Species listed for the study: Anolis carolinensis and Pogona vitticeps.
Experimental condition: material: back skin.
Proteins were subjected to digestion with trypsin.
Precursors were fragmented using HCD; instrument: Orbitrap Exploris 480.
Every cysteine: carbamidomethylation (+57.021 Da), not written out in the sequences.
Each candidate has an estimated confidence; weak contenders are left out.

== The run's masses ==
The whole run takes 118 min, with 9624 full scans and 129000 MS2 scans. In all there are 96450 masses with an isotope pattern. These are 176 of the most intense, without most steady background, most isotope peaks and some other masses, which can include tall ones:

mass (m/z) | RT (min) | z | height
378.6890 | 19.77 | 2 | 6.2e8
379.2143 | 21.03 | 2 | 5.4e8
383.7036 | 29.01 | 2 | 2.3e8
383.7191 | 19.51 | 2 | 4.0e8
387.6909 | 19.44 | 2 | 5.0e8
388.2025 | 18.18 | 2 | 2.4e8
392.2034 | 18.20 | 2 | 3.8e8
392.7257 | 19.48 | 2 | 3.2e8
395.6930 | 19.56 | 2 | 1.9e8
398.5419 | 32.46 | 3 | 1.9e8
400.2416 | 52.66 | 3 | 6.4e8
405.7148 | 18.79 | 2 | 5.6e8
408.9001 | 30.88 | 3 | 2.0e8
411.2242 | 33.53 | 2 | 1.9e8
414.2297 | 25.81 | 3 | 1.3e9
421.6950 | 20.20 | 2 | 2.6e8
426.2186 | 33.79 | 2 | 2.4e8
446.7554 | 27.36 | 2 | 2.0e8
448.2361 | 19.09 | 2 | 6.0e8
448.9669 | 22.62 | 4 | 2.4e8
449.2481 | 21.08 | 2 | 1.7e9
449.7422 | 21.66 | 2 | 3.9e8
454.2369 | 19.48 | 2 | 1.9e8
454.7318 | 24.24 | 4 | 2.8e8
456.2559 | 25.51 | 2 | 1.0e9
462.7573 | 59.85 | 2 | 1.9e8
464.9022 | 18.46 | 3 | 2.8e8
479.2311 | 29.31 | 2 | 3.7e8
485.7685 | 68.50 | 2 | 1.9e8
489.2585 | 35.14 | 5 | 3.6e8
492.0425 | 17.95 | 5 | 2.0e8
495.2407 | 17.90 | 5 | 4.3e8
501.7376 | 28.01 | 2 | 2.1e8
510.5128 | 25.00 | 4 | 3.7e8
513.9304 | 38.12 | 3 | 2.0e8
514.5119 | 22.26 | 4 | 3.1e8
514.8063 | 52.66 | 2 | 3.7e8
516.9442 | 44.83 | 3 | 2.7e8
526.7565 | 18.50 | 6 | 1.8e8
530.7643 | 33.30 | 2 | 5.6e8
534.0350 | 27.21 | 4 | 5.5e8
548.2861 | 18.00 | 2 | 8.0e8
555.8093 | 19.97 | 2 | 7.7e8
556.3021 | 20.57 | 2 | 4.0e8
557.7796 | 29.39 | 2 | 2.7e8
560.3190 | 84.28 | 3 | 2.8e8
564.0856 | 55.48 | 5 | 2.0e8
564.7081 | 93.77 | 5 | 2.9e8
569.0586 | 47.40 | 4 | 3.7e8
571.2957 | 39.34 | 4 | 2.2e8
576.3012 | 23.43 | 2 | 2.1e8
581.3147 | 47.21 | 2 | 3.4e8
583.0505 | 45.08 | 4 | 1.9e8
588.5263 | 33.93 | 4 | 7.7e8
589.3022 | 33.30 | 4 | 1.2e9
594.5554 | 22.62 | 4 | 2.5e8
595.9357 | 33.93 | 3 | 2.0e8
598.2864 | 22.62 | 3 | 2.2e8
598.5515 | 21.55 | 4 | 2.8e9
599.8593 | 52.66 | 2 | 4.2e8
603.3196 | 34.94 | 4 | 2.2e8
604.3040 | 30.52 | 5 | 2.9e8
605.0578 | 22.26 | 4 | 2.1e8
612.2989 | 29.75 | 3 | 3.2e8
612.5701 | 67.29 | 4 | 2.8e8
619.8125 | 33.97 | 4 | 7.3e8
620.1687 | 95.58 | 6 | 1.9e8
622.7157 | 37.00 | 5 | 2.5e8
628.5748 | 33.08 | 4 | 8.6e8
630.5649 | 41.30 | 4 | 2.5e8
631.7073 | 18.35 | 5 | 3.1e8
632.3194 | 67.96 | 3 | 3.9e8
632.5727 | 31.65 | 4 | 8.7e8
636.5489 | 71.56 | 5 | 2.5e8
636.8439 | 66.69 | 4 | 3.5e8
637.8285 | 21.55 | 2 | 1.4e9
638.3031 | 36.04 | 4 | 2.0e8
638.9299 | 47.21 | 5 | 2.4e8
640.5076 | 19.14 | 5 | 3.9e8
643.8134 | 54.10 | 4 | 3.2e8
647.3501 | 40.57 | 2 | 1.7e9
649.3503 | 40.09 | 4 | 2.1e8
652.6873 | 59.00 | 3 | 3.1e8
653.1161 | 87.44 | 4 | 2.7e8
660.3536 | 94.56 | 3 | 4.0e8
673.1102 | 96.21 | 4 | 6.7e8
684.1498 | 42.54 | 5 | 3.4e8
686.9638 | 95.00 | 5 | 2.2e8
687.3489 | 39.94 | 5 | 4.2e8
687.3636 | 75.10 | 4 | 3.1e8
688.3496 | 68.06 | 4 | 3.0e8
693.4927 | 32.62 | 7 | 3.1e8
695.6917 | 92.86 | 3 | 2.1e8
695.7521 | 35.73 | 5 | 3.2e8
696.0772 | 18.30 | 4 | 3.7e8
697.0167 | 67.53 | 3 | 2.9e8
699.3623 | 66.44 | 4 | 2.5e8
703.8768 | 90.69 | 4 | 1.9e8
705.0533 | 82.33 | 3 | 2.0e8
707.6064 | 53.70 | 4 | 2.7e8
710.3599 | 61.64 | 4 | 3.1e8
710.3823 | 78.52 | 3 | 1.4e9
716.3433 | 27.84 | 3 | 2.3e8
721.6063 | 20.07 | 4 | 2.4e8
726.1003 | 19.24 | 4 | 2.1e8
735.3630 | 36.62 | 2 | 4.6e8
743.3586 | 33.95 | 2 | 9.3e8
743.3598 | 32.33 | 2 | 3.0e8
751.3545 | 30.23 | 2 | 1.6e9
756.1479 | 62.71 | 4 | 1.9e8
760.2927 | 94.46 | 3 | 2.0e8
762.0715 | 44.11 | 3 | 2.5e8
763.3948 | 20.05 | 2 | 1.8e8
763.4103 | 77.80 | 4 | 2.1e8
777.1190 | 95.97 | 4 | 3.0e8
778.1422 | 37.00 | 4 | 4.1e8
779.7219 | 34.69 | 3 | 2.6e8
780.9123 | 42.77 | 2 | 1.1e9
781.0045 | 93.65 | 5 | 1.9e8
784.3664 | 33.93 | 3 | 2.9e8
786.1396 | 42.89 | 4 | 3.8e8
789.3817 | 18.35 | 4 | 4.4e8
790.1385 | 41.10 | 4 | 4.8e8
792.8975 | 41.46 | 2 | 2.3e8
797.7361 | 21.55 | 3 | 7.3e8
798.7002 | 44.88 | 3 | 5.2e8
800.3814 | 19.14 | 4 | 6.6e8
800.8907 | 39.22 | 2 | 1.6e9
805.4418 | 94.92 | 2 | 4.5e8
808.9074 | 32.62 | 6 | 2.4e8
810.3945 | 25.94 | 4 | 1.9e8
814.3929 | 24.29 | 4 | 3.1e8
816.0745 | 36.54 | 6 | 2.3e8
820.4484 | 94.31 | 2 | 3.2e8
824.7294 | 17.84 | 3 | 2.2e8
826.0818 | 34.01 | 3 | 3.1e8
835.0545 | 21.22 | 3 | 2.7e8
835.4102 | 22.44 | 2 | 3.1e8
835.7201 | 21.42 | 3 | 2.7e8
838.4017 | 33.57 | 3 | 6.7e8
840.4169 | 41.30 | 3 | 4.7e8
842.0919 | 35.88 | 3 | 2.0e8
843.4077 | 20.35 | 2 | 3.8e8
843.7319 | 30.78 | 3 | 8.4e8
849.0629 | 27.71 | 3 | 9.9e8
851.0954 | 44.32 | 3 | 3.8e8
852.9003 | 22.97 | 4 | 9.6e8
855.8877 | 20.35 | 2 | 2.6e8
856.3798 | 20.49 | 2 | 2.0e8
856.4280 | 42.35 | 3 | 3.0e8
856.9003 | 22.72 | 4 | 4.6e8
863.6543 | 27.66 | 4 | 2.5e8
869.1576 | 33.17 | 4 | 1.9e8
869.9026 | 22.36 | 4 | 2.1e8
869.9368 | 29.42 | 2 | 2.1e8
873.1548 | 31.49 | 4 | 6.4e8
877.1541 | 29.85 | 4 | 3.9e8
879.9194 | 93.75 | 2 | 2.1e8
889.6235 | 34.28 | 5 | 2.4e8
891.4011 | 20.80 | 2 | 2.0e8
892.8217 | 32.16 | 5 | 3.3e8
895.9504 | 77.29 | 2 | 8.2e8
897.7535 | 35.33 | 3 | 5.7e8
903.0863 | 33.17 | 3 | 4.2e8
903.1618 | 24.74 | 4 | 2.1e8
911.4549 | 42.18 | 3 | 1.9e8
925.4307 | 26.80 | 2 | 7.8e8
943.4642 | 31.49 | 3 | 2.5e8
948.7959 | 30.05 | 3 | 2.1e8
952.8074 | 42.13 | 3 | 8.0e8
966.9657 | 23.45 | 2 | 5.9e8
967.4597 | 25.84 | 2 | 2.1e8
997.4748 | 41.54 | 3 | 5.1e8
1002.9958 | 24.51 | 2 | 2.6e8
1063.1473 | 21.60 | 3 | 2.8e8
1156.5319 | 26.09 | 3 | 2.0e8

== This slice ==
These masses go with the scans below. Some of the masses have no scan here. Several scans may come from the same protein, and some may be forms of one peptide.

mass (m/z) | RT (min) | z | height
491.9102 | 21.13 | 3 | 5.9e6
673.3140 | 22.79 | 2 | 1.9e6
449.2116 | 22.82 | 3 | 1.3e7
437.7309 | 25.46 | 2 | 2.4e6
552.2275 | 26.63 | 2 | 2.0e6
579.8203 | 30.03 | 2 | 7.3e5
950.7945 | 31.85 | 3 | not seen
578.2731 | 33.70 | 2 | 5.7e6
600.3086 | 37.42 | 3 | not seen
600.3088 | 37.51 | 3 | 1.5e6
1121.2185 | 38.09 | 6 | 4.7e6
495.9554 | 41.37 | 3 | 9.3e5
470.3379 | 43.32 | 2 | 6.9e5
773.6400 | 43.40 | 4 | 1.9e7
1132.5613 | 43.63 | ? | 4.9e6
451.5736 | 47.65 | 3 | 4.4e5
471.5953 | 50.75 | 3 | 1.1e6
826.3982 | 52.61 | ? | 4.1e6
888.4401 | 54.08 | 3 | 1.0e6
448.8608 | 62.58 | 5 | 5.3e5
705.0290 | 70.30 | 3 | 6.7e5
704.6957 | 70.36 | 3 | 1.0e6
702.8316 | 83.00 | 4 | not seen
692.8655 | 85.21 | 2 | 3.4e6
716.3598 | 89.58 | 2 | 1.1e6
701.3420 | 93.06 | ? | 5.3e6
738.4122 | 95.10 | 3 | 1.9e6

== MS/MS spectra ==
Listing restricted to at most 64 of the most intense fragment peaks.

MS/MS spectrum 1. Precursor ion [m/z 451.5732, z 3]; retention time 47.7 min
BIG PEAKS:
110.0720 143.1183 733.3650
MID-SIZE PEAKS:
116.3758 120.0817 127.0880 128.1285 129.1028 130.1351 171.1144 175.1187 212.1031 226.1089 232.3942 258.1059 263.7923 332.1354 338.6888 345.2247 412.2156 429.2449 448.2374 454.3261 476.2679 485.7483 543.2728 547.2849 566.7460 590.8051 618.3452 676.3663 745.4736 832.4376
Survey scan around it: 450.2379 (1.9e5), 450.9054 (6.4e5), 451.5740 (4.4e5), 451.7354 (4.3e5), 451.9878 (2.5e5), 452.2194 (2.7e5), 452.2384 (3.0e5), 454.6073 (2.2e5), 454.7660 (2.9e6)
Match: GIPNHVDAAMLGR as its M+2 isotope (very strong, 99%)
Annotation: immonium H (110.0720); a2+ (143.1183); b2+ (171.1144); y1+ (175.1187); internal PN (212.1031); y3+ (345.2247); y4+ (476.2679); y11++ (590.8051); b6+ (618.3452); b7+ (733.3650); y8+ (832.4376)

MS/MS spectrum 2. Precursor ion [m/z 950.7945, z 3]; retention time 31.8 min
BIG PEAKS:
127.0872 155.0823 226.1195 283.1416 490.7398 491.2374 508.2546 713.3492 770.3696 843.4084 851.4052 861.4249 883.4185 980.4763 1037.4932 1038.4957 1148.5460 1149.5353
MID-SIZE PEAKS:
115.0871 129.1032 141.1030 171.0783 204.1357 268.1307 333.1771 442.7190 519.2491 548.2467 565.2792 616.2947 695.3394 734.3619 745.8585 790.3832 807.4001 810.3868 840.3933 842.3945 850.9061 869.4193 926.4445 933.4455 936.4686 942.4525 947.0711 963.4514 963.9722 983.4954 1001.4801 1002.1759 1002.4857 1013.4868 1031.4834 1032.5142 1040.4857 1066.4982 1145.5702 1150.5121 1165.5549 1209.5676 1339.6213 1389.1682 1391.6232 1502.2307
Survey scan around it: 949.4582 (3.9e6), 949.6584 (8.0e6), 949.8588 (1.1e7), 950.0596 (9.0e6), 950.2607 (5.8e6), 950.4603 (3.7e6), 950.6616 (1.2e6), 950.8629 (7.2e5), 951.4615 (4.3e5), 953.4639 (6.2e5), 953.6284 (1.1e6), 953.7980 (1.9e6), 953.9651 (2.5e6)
Match: unassigned

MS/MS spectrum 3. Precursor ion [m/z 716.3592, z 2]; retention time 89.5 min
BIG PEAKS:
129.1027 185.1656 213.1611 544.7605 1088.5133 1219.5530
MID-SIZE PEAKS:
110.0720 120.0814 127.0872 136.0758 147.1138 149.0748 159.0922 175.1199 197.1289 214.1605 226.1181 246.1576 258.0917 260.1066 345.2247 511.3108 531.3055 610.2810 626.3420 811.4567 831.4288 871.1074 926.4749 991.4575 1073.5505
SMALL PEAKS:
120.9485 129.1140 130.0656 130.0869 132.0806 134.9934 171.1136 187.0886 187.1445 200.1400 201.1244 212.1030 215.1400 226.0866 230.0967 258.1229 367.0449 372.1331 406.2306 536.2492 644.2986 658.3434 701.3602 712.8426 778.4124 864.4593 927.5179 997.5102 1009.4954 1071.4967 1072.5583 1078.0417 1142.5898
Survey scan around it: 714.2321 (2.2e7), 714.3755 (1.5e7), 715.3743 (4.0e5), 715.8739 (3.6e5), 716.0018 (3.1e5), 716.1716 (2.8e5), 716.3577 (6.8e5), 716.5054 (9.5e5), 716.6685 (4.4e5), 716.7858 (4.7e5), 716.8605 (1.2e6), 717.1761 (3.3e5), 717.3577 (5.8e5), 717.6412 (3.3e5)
Match: VIMPCNWWVAR (very strong, 99%)
Annotation: immonium R (129.1140); immonium W (159.0922); internal VA (171.1136); y1+ (175.1199); a2+ (185.1656); b2+ (213.1611); internal PC-CO (230.0967); y2+ (246.1576); internal PC (258.0917); y3+ (345.2247); internal PCN (372.1331); y4+ (531.3055); y8-NH3++ (536.2492); y8++ (544.7605); y9++ (610.2810); y6+ (831.4288); y7+ (991.4575); y8-NH3+ (1071.4967); y8+ (1088.5133); y9+ (1219.5530)

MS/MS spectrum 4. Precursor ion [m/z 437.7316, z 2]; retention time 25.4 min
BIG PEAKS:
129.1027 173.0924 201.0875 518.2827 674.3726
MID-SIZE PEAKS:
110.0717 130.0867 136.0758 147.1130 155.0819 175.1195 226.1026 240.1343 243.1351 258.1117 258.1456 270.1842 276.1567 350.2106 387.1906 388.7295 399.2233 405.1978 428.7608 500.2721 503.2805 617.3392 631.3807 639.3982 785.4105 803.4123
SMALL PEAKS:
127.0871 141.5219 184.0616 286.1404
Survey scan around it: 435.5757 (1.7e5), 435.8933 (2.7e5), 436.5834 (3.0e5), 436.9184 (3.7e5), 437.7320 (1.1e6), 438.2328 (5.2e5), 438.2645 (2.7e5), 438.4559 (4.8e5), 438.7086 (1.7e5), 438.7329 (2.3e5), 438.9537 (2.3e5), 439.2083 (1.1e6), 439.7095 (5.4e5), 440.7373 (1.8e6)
Match: AEGVLEEK (very strong, 99%)
Annotation: y1-H2O+ (129.1027); y1-NH3+ (130.0867); y1+ (147.1130); a2+ (173.0924); b2+ (201.0875); internal LE (243.1351); b3+ (258.1117); y2-H2O+ (258.1456); y2+ (276.1567); internal EGV (286.1404); y3-H2O+ (387.1906); internal EGVL (399.2233); y3+ (405.1978); y4-H2O+ (500.2721); y4+ (518.2827); y6+ (674.3726); y7-H2O+ (785.4105); y7+ (803.4123)

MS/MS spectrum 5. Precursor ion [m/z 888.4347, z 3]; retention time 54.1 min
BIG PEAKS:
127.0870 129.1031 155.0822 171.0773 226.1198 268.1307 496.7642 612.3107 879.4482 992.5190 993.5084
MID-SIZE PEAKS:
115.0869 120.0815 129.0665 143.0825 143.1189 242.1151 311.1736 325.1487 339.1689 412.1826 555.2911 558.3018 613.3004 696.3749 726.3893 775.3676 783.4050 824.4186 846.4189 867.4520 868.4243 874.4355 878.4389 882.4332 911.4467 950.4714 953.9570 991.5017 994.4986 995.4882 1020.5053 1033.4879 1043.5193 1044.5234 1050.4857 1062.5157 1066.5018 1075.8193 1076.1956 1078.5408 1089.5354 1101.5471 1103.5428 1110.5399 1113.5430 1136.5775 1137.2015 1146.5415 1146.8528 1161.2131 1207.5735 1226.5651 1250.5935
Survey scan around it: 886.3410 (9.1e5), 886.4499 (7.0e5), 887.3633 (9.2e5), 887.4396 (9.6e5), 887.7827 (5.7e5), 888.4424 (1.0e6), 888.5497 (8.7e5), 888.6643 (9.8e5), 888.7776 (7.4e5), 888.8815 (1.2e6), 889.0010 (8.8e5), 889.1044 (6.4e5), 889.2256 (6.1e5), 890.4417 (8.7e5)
Match: unidentified

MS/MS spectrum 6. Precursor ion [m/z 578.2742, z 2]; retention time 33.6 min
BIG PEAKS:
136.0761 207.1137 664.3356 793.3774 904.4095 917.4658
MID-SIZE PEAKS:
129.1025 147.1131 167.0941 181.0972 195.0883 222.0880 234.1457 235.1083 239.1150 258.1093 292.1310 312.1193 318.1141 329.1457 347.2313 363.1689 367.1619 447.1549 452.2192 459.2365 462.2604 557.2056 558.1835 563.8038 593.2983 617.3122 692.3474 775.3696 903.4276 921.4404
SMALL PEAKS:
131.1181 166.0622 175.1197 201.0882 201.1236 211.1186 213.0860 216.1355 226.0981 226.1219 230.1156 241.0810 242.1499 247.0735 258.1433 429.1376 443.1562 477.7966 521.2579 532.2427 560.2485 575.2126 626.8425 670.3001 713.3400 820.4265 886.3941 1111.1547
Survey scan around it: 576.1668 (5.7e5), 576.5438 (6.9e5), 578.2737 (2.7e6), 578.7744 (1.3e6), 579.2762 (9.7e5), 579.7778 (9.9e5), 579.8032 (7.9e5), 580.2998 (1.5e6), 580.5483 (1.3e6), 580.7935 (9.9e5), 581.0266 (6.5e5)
Match: AYQEAMDISK (very strong, 99%)
Annotation: y1-H2O+ (129.1025); immonium Y (136.0761); y1+ (147.1131); internal EA (201.0882); internal IS (201.1236); a2+ (207.1137); y2-H2O+ (216.1355); internal QE-CO (230.1156); y2+ (234.1457); b2+ (235.1083); internal MD (247.0735); internal QE (258.1093); internal YQ (292.1310); internal AMD (318.1141); internal QEA (329.1457); y3+ (347.2313); b3+ (363.1689); internal EAMD (447.1549); y8-H2O++ (452.2192); y4+ (462.2604); y5+ (593.2983); y6+ (664.3356); y7-H2O+ (775.3696); y7+ (793.3774); y8-H2O+ (903.4276); y8-NH3+ (904.4095); y8+ (921.4404)

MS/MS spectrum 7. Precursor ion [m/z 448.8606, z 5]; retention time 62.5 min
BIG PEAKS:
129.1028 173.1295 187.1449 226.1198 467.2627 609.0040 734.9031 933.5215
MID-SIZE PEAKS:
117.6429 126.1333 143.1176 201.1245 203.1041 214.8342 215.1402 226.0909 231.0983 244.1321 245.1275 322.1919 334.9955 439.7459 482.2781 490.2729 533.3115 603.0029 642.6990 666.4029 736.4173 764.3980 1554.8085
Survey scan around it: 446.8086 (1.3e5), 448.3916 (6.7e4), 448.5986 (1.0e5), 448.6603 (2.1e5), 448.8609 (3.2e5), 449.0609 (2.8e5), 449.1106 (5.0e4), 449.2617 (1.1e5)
Match: TLTVLDKPFYKPGETVKFR as its M+1 isotope (strong, 85%)
Annotation: internal TV-CO (173.1295); a2+ (187.1449); internal TV (201.1245); internal ET-CO (203.1041); b2+ (215.1402); internal ET (231.0983); internal DK (244.1321); internal PF (245.1275); y2+ (322.1919); y8++ (467.2627); y12+++ (490.2729); y15+++ (609.0040); y12++ (734.9031); y8+ (933.5215)

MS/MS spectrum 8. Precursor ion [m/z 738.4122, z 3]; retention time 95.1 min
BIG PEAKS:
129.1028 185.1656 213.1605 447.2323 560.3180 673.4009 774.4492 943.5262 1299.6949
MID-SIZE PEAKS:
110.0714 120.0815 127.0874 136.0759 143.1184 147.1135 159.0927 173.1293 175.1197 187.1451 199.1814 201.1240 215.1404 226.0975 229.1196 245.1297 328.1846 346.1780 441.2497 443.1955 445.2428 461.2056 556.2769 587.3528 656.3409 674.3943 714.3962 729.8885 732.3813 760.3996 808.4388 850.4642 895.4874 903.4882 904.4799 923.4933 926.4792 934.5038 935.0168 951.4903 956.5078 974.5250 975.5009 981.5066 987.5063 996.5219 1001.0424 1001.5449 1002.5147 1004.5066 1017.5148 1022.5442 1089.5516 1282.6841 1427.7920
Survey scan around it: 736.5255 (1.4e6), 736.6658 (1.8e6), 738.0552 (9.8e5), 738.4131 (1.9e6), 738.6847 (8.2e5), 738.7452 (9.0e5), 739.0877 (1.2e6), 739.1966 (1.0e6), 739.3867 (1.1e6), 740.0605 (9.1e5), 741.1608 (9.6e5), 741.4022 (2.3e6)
Match: VIDPFTIKPLDAETIISNAR (very strong, 99%)
Annotation: immonium F (120.0815); internal IS-CO (173.1293); y1+ (175.1197); a2+ (185.1656); internal TI-CO (187.1451); internal IS (201.1240); b2+ (213.1605); internal TI (215.1404); internal ID (229.1196); internal PF (245.1297); b3+ (328.1846); internal PFT (346.1780); y4+ (447.2323); internal DPFT (461.2056); y5+ (560.3180); internal PFTIK (587.3528); y6+ (673.4009); y13++ (714.3962); y7+ (774.4492); y8+ (903.4882); y17-NH3++ (935.0168); y17++ (943.5262); y9-H2O+ (956.5078); y9+ (974.5250); y18++ (1001.0424); y18++ 13C (1001.5449); y10+ (1089.5516); y12+ (1299.6949); y13+ (1427.7920)

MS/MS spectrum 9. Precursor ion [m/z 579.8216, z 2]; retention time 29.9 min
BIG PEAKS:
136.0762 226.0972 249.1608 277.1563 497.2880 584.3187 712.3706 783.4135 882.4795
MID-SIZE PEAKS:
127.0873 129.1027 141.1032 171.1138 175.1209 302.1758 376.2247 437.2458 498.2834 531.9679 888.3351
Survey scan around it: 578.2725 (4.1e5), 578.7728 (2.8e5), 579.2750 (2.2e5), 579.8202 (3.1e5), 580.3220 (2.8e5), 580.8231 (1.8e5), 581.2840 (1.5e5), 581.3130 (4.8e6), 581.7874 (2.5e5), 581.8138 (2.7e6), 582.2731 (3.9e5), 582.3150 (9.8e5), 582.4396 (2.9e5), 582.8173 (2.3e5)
Match: LYVAQSPPQR (very strong, 99%)
Annotation: immonium Y (136.0762); internal VA (171.1138); y1+ (175.1209); a2+ (249.1608); b2+ (277.1563); b3+ (376.2247); y4+ (497.2880); y5+ (584.3187); y6+ (712.3706); y7+ (783.4135); y8+ (882.4795)

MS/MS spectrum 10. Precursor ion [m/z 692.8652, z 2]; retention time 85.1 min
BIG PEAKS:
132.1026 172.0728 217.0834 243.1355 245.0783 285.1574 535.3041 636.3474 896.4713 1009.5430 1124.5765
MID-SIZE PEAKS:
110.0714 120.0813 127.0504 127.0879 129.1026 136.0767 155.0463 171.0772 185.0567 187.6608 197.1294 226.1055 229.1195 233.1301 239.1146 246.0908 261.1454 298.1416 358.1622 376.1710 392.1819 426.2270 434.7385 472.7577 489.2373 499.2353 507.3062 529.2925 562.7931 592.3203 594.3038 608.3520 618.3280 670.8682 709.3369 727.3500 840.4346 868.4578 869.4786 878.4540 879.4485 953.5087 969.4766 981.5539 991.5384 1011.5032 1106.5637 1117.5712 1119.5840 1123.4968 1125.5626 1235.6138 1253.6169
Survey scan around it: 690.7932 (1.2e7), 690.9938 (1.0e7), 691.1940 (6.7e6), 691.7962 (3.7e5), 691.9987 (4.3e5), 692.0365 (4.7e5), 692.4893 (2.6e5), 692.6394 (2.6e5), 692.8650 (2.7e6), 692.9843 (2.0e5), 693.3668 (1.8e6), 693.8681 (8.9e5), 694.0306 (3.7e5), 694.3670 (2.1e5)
Match: GNLIHTPYLDEL (very strong, 99%)
Annotation: immonium H (110.0714); y1+ (132.1026); immonium Y (136.0767); b2-NH3+ (155.0463); b2+ (172.0728); internal DE-CO (217.0834); internal LD (229.1195); internal HT (239.1146); y2-H2O+ (243.1355); internal DE (245.0783); y2+ (261.1454); b3+ (285.1574); y3-H2O+ (358.1622); y3+ (376.1710); internal YLD (392.1819); internal PYLD (489.2373); internal HTPY (499.2353); a5+ (507.3062); b5+ (535.3041); b10++ (562.7931); a6+ (608.3520); b6-H2O+ (618.3280); b6+ (636.3474); b8-H2O+ (878.4540); b8-NH3+ (879.4485); b8+ (896.4713); y8-H2O+ (969.4766); a9+ (981.5539); b9-H2O+ (991.5384); b9+ (1009.5430); b10-H2O+ (1106.5637); b10+ (1124.5765); b11-H2O+ (1235.6138); b11+ (1253.6169)

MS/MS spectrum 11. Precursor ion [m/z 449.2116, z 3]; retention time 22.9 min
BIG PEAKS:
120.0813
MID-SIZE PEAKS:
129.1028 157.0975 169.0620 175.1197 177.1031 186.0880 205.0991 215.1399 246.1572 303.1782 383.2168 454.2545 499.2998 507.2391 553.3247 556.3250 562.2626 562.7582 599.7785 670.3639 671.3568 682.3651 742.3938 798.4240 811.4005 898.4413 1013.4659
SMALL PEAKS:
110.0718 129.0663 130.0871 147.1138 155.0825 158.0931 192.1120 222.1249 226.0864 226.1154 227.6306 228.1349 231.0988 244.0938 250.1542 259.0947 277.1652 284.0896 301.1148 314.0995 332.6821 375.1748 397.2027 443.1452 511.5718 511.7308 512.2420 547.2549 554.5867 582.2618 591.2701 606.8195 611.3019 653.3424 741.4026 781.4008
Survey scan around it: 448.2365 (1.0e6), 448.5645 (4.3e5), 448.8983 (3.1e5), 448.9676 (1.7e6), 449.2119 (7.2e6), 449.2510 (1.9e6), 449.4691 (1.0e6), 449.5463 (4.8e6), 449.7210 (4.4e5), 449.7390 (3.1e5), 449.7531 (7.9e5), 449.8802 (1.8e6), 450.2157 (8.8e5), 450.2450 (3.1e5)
Match: FGQDSEEVAHAR (very strong, 99%)
Annotation: immonium H (110.0718); immonium F (120.0813); y1-NH3+ (158.0931); y1+ (175.1197); a2+ (177.1031); internal GQ (186.0880); y3++ (192.1120); b2+ (205.0991); y4++ (227.6306); internal EE-CO (231.0988); internal QD (244.0938); y2+ (246.1572); internal EE (259.0947); y5++ (277.1652); internal GQD (301.1148); y6-H2O++ (332.6821); y3+ (383.2168); y7-H2O++ (397.2027); y4+ (454.2545); y9++ (507.2391); y5+ (553.3247); y10-H2O++ (562.2626); y10-NH3++ (562.7582); y11-NH3++ (591.2701); y11++ (599.7785); y6+ (682.3651); y8+ (898.4413); y9+ (1013.4659)
Likely also present: VGANGPVGAR/2 at m/z 449.25, with b2+ (157.0975); b3+ (228.1349); y3+ (303.1782); y5+ (499.2998); y6+ (556.3250); y7+ (670.3639); y8+ (741.4026); y9+ (798.4240)

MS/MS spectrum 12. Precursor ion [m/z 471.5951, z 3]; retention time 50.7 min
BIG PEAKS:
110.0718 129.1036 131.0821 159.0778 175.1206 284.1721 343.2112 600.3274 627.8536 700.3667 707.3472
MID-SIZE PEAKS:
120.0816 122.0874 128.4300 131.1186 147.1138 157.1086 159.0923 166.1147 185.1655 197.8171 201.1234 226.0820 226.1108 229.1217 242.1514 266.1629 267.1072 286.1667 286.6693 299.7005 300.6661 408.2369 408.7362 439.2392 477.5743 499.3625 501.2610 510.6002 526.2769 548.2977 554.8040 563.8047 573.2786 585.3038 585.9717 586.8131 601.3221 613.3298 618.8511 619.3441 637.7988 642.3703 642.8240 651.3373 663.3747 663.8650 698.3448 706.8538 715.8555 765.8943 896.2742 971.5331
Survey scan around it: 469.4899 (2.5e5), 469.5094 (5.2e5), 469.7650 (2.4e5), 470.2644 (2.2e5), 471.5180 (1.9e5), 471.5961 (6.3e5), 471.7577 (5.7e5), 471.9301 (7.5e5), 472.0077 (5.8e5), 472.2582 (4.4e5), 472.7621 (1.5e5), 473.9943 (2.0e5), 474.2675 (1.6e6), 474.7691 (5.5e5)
Match: SAWRVISSIEHK (very strong, 99%)
Annotation: immonium H (110.0718); y1-H2O+ (129.1036); a2+ (131.0821); y1+ (147.1138); b2+ (159.0778); immonium W (159.0923); internal IS (201.1234); y2-H2O+ (266.1629); y2+ (284.1721); b5++ (300.6661); b4+ (501.2610); b5+ (600.3274); y5+ (613.3298); y10-H2O++ (618.8511); y10-NH3++ (619.3441); y10++ (627.8536); y11++ (663.3747); y6+ (700.3667)

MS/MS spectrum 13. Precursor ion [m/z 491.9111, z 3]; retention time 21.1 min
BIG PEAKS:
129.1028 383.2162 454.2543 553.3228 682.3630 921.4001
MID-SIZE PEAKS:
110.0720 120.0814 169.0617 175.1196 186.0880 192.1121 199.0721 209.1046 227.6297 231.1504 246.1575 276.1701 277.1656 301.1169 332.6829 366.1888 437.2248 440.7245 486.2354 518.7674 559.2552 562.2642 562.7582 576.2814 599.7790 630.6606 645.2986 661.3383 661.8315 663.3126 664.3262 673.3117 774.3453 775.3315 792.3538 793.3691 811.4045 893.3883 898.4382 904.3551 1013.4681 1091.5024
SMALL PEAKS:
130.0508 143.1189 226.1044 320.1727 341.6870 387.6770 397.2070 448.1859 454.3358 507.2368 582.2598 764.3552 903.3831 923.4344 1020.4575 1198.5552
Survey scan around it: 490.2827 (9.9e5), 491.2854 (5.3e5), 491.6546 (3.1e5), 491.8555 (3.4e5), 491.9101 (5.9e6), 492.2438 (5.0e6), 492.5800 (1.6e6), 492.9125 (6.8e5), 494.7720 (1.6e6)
Relative to scan 11, the neutral mass is about 128.10 Da heavier. Shared peaks include that scan's y4++, y5+, y5++, y6+, y8+, y9+, y9++ and y11++.
Match: KFGQDSEEVAHAR (very strong, 99%)
Annotation: immonium H (110.0720); immonium F (120.0814); y1+ (175.1196); internal GQ (186.0880); y3++ (192.1121); internal AH (209.1046); y4++ (227.6297); y2+ (246.1575); b2+ (276.1701); y5++ (277.1656); internal GQD (301.1169); y6-H2O++ (332.6829); y6++ (341.6870); y3-NH3+ (366.1888); y3+ (383.2162); b7-H2O++ (387.6770); y7-H2O++ (397.2070); y4-NH3+ (437.2248); y8-H2O++ (440.7245); internal FGQD (448.1859); y4+ (454.2543); precursor-NH3+++ (486.2354); y9++ (507.2368); y5+ (553.3228); b5-NH3+ (559.2552); y10-H2O++ (562.2642); y10-NH3++ (562.7582); b5+ (576.2814); y11++ (599.7790); b6-H2O+ (645.2986); b6+ (663.3126); y12++ (673.3117); y6+ (682.3630); a7+ (764.3552); b7-H2O+ (774.3453); b7-NH3+ (775.3315); b7+ (792.3538); y7+ (811.4045); y8+ (898.4382); b8-H2O+ (903.3831); b8+ (921.4001); y9+ (1013.4681); b9+ (1020.4575); b10+ (1091.5024); y11+ (1198.5552)

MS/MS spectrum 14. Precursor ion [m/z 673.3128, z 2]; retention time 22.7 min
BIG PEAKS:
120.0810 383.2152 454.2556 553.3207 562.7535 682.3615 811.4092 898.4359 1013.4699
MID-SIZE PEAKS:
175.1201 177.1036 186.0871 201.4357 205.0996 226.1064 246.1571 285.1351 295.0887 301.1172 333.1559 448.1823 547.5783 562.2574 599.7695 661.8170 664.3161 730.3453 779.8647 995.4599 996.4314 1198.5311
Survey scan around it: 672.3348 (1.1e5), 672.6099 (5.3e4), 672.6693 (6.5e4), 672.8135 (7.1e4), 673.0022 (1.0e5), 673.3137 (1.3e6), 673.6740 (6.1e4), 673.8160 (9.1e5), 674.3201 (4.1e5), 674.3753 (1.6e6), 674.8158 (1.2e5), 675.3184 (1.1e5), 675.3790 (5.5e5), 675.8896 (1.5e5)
The same neutral mass as scan 11, at another charge and at about the same time. Shared peaks include that scan's y2+, y3+, y4+, y5+, y6+, y8+, y9+ and y11++.
Match: FGQDSEEVAHAR (very strong, 99%)
Annotation: immonium F (120.0810); y1+ (175.1201); a2+ (177.1036); internal GQ (186.0871); b2+ (205.0996); y2+ (246.1571); internal GQD (301.1172); b3+ (333.1559); y3+ (383.2152); b4+ (448.1823); y4+ (454.2556); y5+ (553.3207); y10-H2O++ (562.2574); y10-NH3++ (562.7535); y11++ (599.7695); precursor-H2O++ (664.3161); y6+ (682.3615); y7+ (811.4092); y8+ (898.4359); y9-H2O+ (995.4599); y9-NH3+ (996.4314); y9+ (1013.4699); y11+ (1198.5311)

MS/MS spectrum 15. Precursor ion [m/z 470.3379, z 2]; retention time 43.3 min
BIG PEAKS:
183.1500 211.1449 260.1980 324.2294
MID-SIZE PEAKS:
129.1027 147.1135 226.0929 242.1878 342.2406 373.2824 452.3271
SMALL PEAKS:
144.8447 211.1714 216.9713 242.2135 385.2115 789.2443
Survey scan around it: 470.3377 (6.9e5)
Match: AVLVALILK (very weak, 30%)
Annotation: y1-H2O+ (129.1027); y1+ (147.1135); y2-H2O+ (242.1878); y2+ (260.1980); y3+ (373.2824)

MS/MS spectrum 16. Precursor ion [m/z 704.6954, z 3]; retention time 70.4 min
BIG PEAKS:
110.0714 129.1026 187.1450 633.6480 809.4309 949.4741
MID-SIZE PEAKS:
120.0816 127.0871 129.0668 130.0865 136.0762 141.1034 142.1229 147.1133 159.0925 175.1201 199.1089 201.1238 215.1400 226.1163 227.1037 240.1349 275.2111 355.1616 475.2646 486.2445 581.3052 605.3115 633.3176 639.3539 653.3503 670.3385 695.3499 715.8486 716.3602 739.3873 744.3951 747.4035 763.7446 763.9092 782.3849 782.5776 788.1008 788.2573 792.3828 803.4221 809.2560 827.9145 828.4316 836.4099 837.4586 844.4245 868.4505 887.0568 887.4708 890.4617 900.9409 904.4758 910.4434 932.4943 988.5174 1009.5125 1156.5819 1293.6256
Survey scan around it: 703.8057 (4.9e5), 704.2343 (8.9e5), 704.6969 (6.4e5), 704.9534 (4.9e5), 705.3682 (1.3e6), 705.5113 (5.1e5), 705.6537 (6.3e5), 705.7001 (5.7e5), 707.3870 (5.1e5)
Match: ITPEQLHHFVQSNFTSAR (very strong, 99%)
Annotation: immonium H (110.0714); immonium F (120.0816); y1+ (175.1201); a2+ (187.1450); b2+ (215.1400); internal PEQ (355.1616); y5+ (581.3052); internal PEQLH (605.3115); y16+++ (633.3176); y16+++ 13C (633.6480); y6+ (695.3499); y12++ (715.8486); y7+ (782.3849); y14-NH3++ (827.9145); y15++ (900.9409); y8+ (910.4434); y16++ (949.4741); y9+ (1009.5125); y10+ (1156.5819); y11+ (1293.6256)

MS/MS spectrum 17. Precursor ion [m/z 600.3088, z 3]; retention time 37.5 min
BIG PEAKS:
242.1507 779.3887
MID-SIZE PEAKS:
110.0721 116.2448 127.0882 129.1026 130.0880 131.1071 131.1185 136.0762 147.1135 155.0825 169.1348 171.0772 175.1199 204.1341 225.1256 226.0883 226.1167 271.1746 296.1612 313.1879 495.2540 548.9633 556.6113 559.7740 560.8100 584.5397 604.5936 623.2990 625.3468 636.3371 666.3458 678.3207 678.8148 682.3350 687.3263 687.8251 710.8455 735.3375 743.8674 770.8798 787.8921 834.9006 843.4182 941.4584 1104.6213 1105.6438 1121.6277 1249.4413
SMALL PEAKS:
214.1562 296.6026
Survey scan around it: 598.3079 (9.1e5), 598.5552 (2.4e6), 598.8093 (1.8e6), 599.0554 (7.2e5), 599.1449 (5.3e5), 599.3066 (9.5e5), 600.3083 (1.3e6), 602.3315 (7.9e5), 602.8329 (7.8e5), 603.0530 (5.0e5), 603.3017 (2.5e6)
Match: IQALQQEAGEAEERAR (strong, 90%)
Annotation: y1+ (175.1199); a2+ (214.1562); b2-NH3+ (225.1256); b2+ (242.1507); b3-NH3+ (296.1612); b3+ (313.1879); y11++ (623.2990); y12-H2O++ (678.3207); y12-NH3++ (678.8148); y12++ (687.3263); y12++ 13C (687.8251); y13++ (743.8674); y14-NH3++ (770.8798); y14++ (779.3887); y15-NH3++ (834.9006); y15++ (843.4182)

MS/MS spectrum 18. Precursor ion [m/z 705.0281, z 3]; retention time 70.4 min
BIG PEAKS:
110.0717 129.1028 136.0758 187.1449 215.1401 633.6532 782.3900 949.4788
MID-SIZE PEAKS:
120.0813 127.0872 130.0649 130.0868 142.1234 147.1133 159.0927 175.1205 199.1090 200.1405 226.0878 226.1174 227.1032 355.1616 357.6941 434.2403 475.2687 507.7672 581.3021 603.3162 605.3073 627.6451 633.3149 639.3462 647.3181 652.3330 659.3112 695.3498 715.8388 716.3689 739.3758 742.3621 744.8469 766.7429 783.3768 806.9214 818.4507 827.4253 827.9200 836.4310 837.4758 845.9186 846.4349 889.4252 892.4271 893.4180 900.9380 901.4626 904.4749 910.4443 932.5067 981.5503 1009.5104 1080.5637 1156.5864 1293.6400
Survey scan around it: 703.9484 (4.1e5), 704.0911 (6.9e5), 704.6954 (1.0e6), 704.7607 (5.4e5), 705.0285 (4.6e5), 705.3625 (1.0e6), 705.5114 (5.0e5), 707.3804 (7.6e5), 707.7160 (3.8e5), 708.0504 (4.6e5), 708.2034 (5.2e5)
Match: ITPEQLHHFVQSNFTSAR as its M+1 isotope (very strong, 99%)
Annotation: immonium H (110.0717); immonium F (120.0813); y1+ (175.1205); a2+ (187.1449); internal TP (199.1090); b2+ (215.1401); internal PE (227.1032); internal PEQ (355.1616); y4+ (434.2403); y5+ (581.3021); internal PEQLH (605.3073); y16+++ (633.3149); y16+++ 13C (633.6532); y11++ (647.3181); y6+ (695.3498); y12++ (715.8388); internal PEQLHH (742.3621); y7+ (782.3900); y14-H2O++ (827.4253); y14-NH3++ (827.9200); y14++ (836.4310); y8-H2O+ (892.4271); y8-NH3+ (893.4180); y15++ (900.9380); y8+ (910.4443); y16++ (949.4788); y9+ (1009.5104); y10+ (1156.5864); y11+ (1293.6400)

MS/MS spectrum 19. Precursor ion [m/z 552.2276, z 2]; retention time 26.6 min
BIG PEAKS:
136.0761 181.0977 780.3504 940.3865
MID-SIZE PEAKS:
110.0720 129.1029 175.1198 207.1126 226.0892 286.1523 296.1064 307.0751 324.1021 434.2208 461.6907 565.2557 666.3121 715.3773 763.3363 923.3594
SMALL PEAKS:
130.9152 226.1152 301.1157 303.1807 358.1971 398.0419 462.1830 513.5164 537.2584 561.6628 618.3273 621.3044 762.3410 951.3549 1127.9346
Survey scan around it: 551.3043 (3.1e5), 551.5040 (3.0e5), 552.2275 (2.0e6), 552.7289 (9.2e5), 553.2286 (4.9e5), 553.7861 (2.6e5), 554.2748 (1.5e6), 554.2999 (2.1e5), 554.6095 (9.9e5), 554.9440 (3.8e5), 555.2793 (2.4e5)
Match: YCNTMMQR (very strong, 99%)
Annotation: immonium Y (136.0761); y1+ (175.1198); y2-NH3+ (286.1523); a2+ (296.1064); y2+ (303.1807); b2+ (324.1021); y3+ (434.2208); y7-H2O++ (461.6907); y7-NH3++ (462.1830); y4+ (565.2557); y5+ (666.3121); y6-H2O+ (762.3410); y6-NH3+ (763.3363); y6+ (780.3504); y7-NH3+ (923.3594); y7+ (940.3865)

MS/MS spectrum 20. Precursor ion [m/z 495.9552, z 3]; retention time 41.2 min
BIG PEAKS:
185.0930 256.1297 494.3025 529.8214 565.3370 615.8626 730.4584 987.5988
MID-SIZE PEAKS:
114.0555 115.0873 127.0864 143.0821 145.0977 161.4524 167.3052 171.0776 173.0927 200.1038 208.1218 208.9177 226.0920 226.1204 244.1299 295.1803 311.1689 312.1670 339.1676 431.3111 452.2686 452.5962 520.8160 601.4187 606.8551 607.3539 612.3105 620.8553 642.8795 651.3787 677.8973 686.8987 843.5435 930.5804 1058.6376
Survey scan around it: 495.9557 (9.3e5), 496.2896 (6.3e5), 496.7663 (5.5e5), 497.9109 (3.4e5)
Match: [Acetyl]-AAATAAGSLEAVKRK (very strong, 99%)
Annotation: b1+ (114.0555); internal AA-CO (115.0873); internal AA (143.0821); internal AT-CO (145.0977); internal AT (173.0927); b2+ (185.0930); internal AAG (200.1038); internal AAT-H2O (226.1204); internal AAT (244.1299); b3+ (256.1297); b4-H2O+ (339.1676); y3+ (431.3111); y9++ (494.3025); y10-H2O++ (520.8160); y10++ (529.8214); y11++ (565.3370); y5+ (601.4187); y12-H2O++ (606.8551); y12-NH3++ (607.3539); y12++ (615.8626); y13++ (651.3787); y14-H2O++ (677.8973); y14++ (686.8987); y6+ (730.4584); y7+ (843.5435); y8+ (930.5804); y9+ (987.5988); y10+ (1058.6376)

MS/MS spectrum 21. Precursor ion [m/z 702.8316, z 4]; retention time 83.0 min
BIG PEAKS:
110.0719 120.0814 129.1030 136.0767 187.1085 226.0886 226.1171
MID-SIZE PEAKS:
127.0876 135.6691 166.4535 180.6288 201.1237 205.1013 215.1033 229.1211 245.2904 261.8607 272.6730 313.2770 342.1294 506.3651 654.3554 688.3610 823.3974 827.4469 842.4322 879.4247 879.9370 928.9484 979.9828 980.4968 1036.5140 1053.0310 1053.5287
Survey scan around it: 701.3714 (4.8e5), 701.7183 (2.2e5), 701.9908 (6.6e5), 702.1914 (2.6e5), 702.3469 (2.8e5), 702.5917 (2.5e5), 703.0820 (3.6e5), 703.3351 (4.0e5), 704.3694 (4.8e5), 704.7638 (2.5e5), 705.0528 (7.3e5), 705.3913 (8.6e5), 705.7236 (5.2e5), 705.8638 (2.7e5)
Match: no confident match

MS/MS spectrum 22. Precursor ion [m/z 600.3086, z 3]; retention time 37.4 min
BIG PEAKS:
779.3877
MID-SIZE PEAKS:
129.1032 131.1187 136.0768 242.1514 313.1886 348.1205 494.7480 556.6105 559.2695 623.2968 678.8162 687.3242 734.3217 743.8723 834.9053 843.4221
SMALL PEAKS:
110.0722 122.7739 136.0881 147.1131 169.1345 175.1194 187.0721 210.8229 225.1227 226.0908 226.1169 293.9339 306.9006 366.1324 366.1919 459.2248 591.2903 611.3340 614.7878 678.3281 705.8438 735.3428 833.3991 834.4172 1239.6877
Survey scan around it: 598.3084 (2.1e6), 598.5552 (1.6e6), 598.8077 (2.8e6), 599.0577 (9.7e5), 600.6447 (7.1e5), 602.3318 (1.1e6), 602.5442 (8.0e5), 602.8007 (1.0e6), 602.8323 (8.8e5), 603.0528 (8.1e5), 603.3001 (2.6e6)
The same precursor as scan 17 and at about the same time. Recurring here: scan 17's b2+, b3+, y1+, y11++, y12++, y13++, y14++ and y15++.
Match: IQALQQEAGEAEERAR (very strong, 99%)
Annotation: y1+ (175.1194); internal GE (187.0721); b2-NH3+ (225.1227); b2+ (242.1514); b3+ (313.1886); y6++ (366.1919); y8++ (459.2248); y9++ (494.7480); y10++ (559.2695); y11-NH3++ (614.7878); y11++ (623.2968); y12-H2O++ (678.3281); y12-NH3++ (678.8162); y12++ (687.3242); y13-NH3++ (735.3428); y13++ (743.8723); y14++ (779.3877); y15-H2O++ (834.4172); y15-NH3++ (834.9053); y15++ (843.4221)

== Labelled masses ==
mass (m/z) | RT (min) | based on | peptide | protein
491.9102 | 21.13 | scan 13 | KFGQDSEEVAHAR | Alpha-2-macroglobulin-like protein 1 isoform X1 (A0ABM5FQT1)
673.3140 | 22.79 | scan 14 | FGQDSEEVAHAR | Alpha-2-macroglobulin-like protein 1 isoform X1 (A0ABM5FQT1)
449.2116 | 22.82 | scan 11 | FGQDSEEVAHAR | Alpha-2-macroglobulin-like protein 1 isoform X1 (A0ABM5FQT1)
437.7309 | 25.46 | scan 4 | AEGVLEEK | Alpha-2-macroglobulin-like protein 1 isoform X1 (A0ABM5FQT1)
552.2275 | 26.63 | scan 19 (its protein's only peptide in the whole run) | YCNTMMQR | Ribonuclease A-domain domain-containing protein (A0A803TL43) (rests on one peptide)
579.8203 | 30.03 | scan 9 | LYVAQSPPQR | VTN
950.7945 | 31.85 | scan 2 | unlabelled | -
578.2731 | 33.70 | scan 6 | AYQEAMDISK | SFN
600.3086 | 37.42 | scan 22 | IQALQQEAGEAEERAR | TPM4
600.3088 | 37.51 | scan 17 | IQALQQEAGEAEERAR | TPM4
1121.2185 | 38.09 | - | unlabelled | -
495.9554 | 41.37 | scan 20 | [Acetyl]-AAATAAGSLEAVKRK | TPM4
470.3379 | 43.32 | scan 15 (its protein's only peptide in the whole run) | AVLVALILK (only a guess) | VLDLR, if the peptide is right (rests on one peptide)
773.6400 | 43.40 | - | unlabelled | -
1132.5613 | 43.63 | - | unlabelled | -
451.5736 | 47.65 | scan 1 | GIPNHVDAAMLGR as its M+2 isotope | VTN
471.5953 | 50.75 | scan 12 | SAWRVISSIEHK | SFN
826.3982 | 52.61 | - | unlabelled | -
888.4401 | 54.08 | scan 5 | unlabelled | -
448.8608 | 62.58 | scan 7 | TLTVLDKPFYKPGETVKFR as its M+1 isotope | Alpha-2-macroglobulin-like protein 1 isoform X1 (A0ABM5FQT1)
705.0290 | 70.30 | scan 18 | ITPEQLHHFVQSNFTSAR as its M+1 isotope | UQCRC2
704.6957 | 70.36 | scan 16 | ITPEQLHHFVQSNFTSAR | UQCRC2
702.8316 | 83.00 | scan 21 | unlabelled | -
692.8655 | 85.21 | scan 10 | GNLIHTPYLDEL | UQCRC2
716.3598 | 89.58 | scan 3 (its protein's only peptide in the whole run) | VIMPCNWWVAR | TNMD (rests on one peptide)
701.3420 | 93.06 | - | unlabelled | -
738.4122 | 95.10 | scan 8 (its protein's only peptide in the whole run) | VIDPFTIKPLDAETIISNAR | TKTL1 (rests on one peptide)

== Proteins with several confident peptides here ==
- Scans 1 and 9: 2 peptides of Vitronectin isoform X1 (VTN, A0A6J0UEW2). These scans cover residues 335-357 of its 455 residues.
- Scans 4, 7, 11, 13 and 14: 4 peptides of Alpha-2-macroglobulin-like protein 1 isoform X1 (LOC110069780, A0ABM5FQT1). These scans cover residues 95-107, 133-151 and 919-926 of its 1458 residues.
- Scans 6 and 12: 2 peptides of 14-3-3 protein sigma (SFN, A0A6J0URI5). These scans cover residues 57-68 and 148-157 of its 246 residues.
- Scans 10, 16 and 18: 2 peptides of Cytochrome b-c1 complex subunit 2, mitochondrial (UQCRC2, A0A6J0U360). These scans cover residues 204-221 and 446-457 of its 457 residues.
- Scans 17, 20 and 22: 2 peptides of Tropomyosin alpha-4 chain isoform X4 (TPM4, A0ABM5ELJ7). These scans cover residues 2-32 of its 251 residues.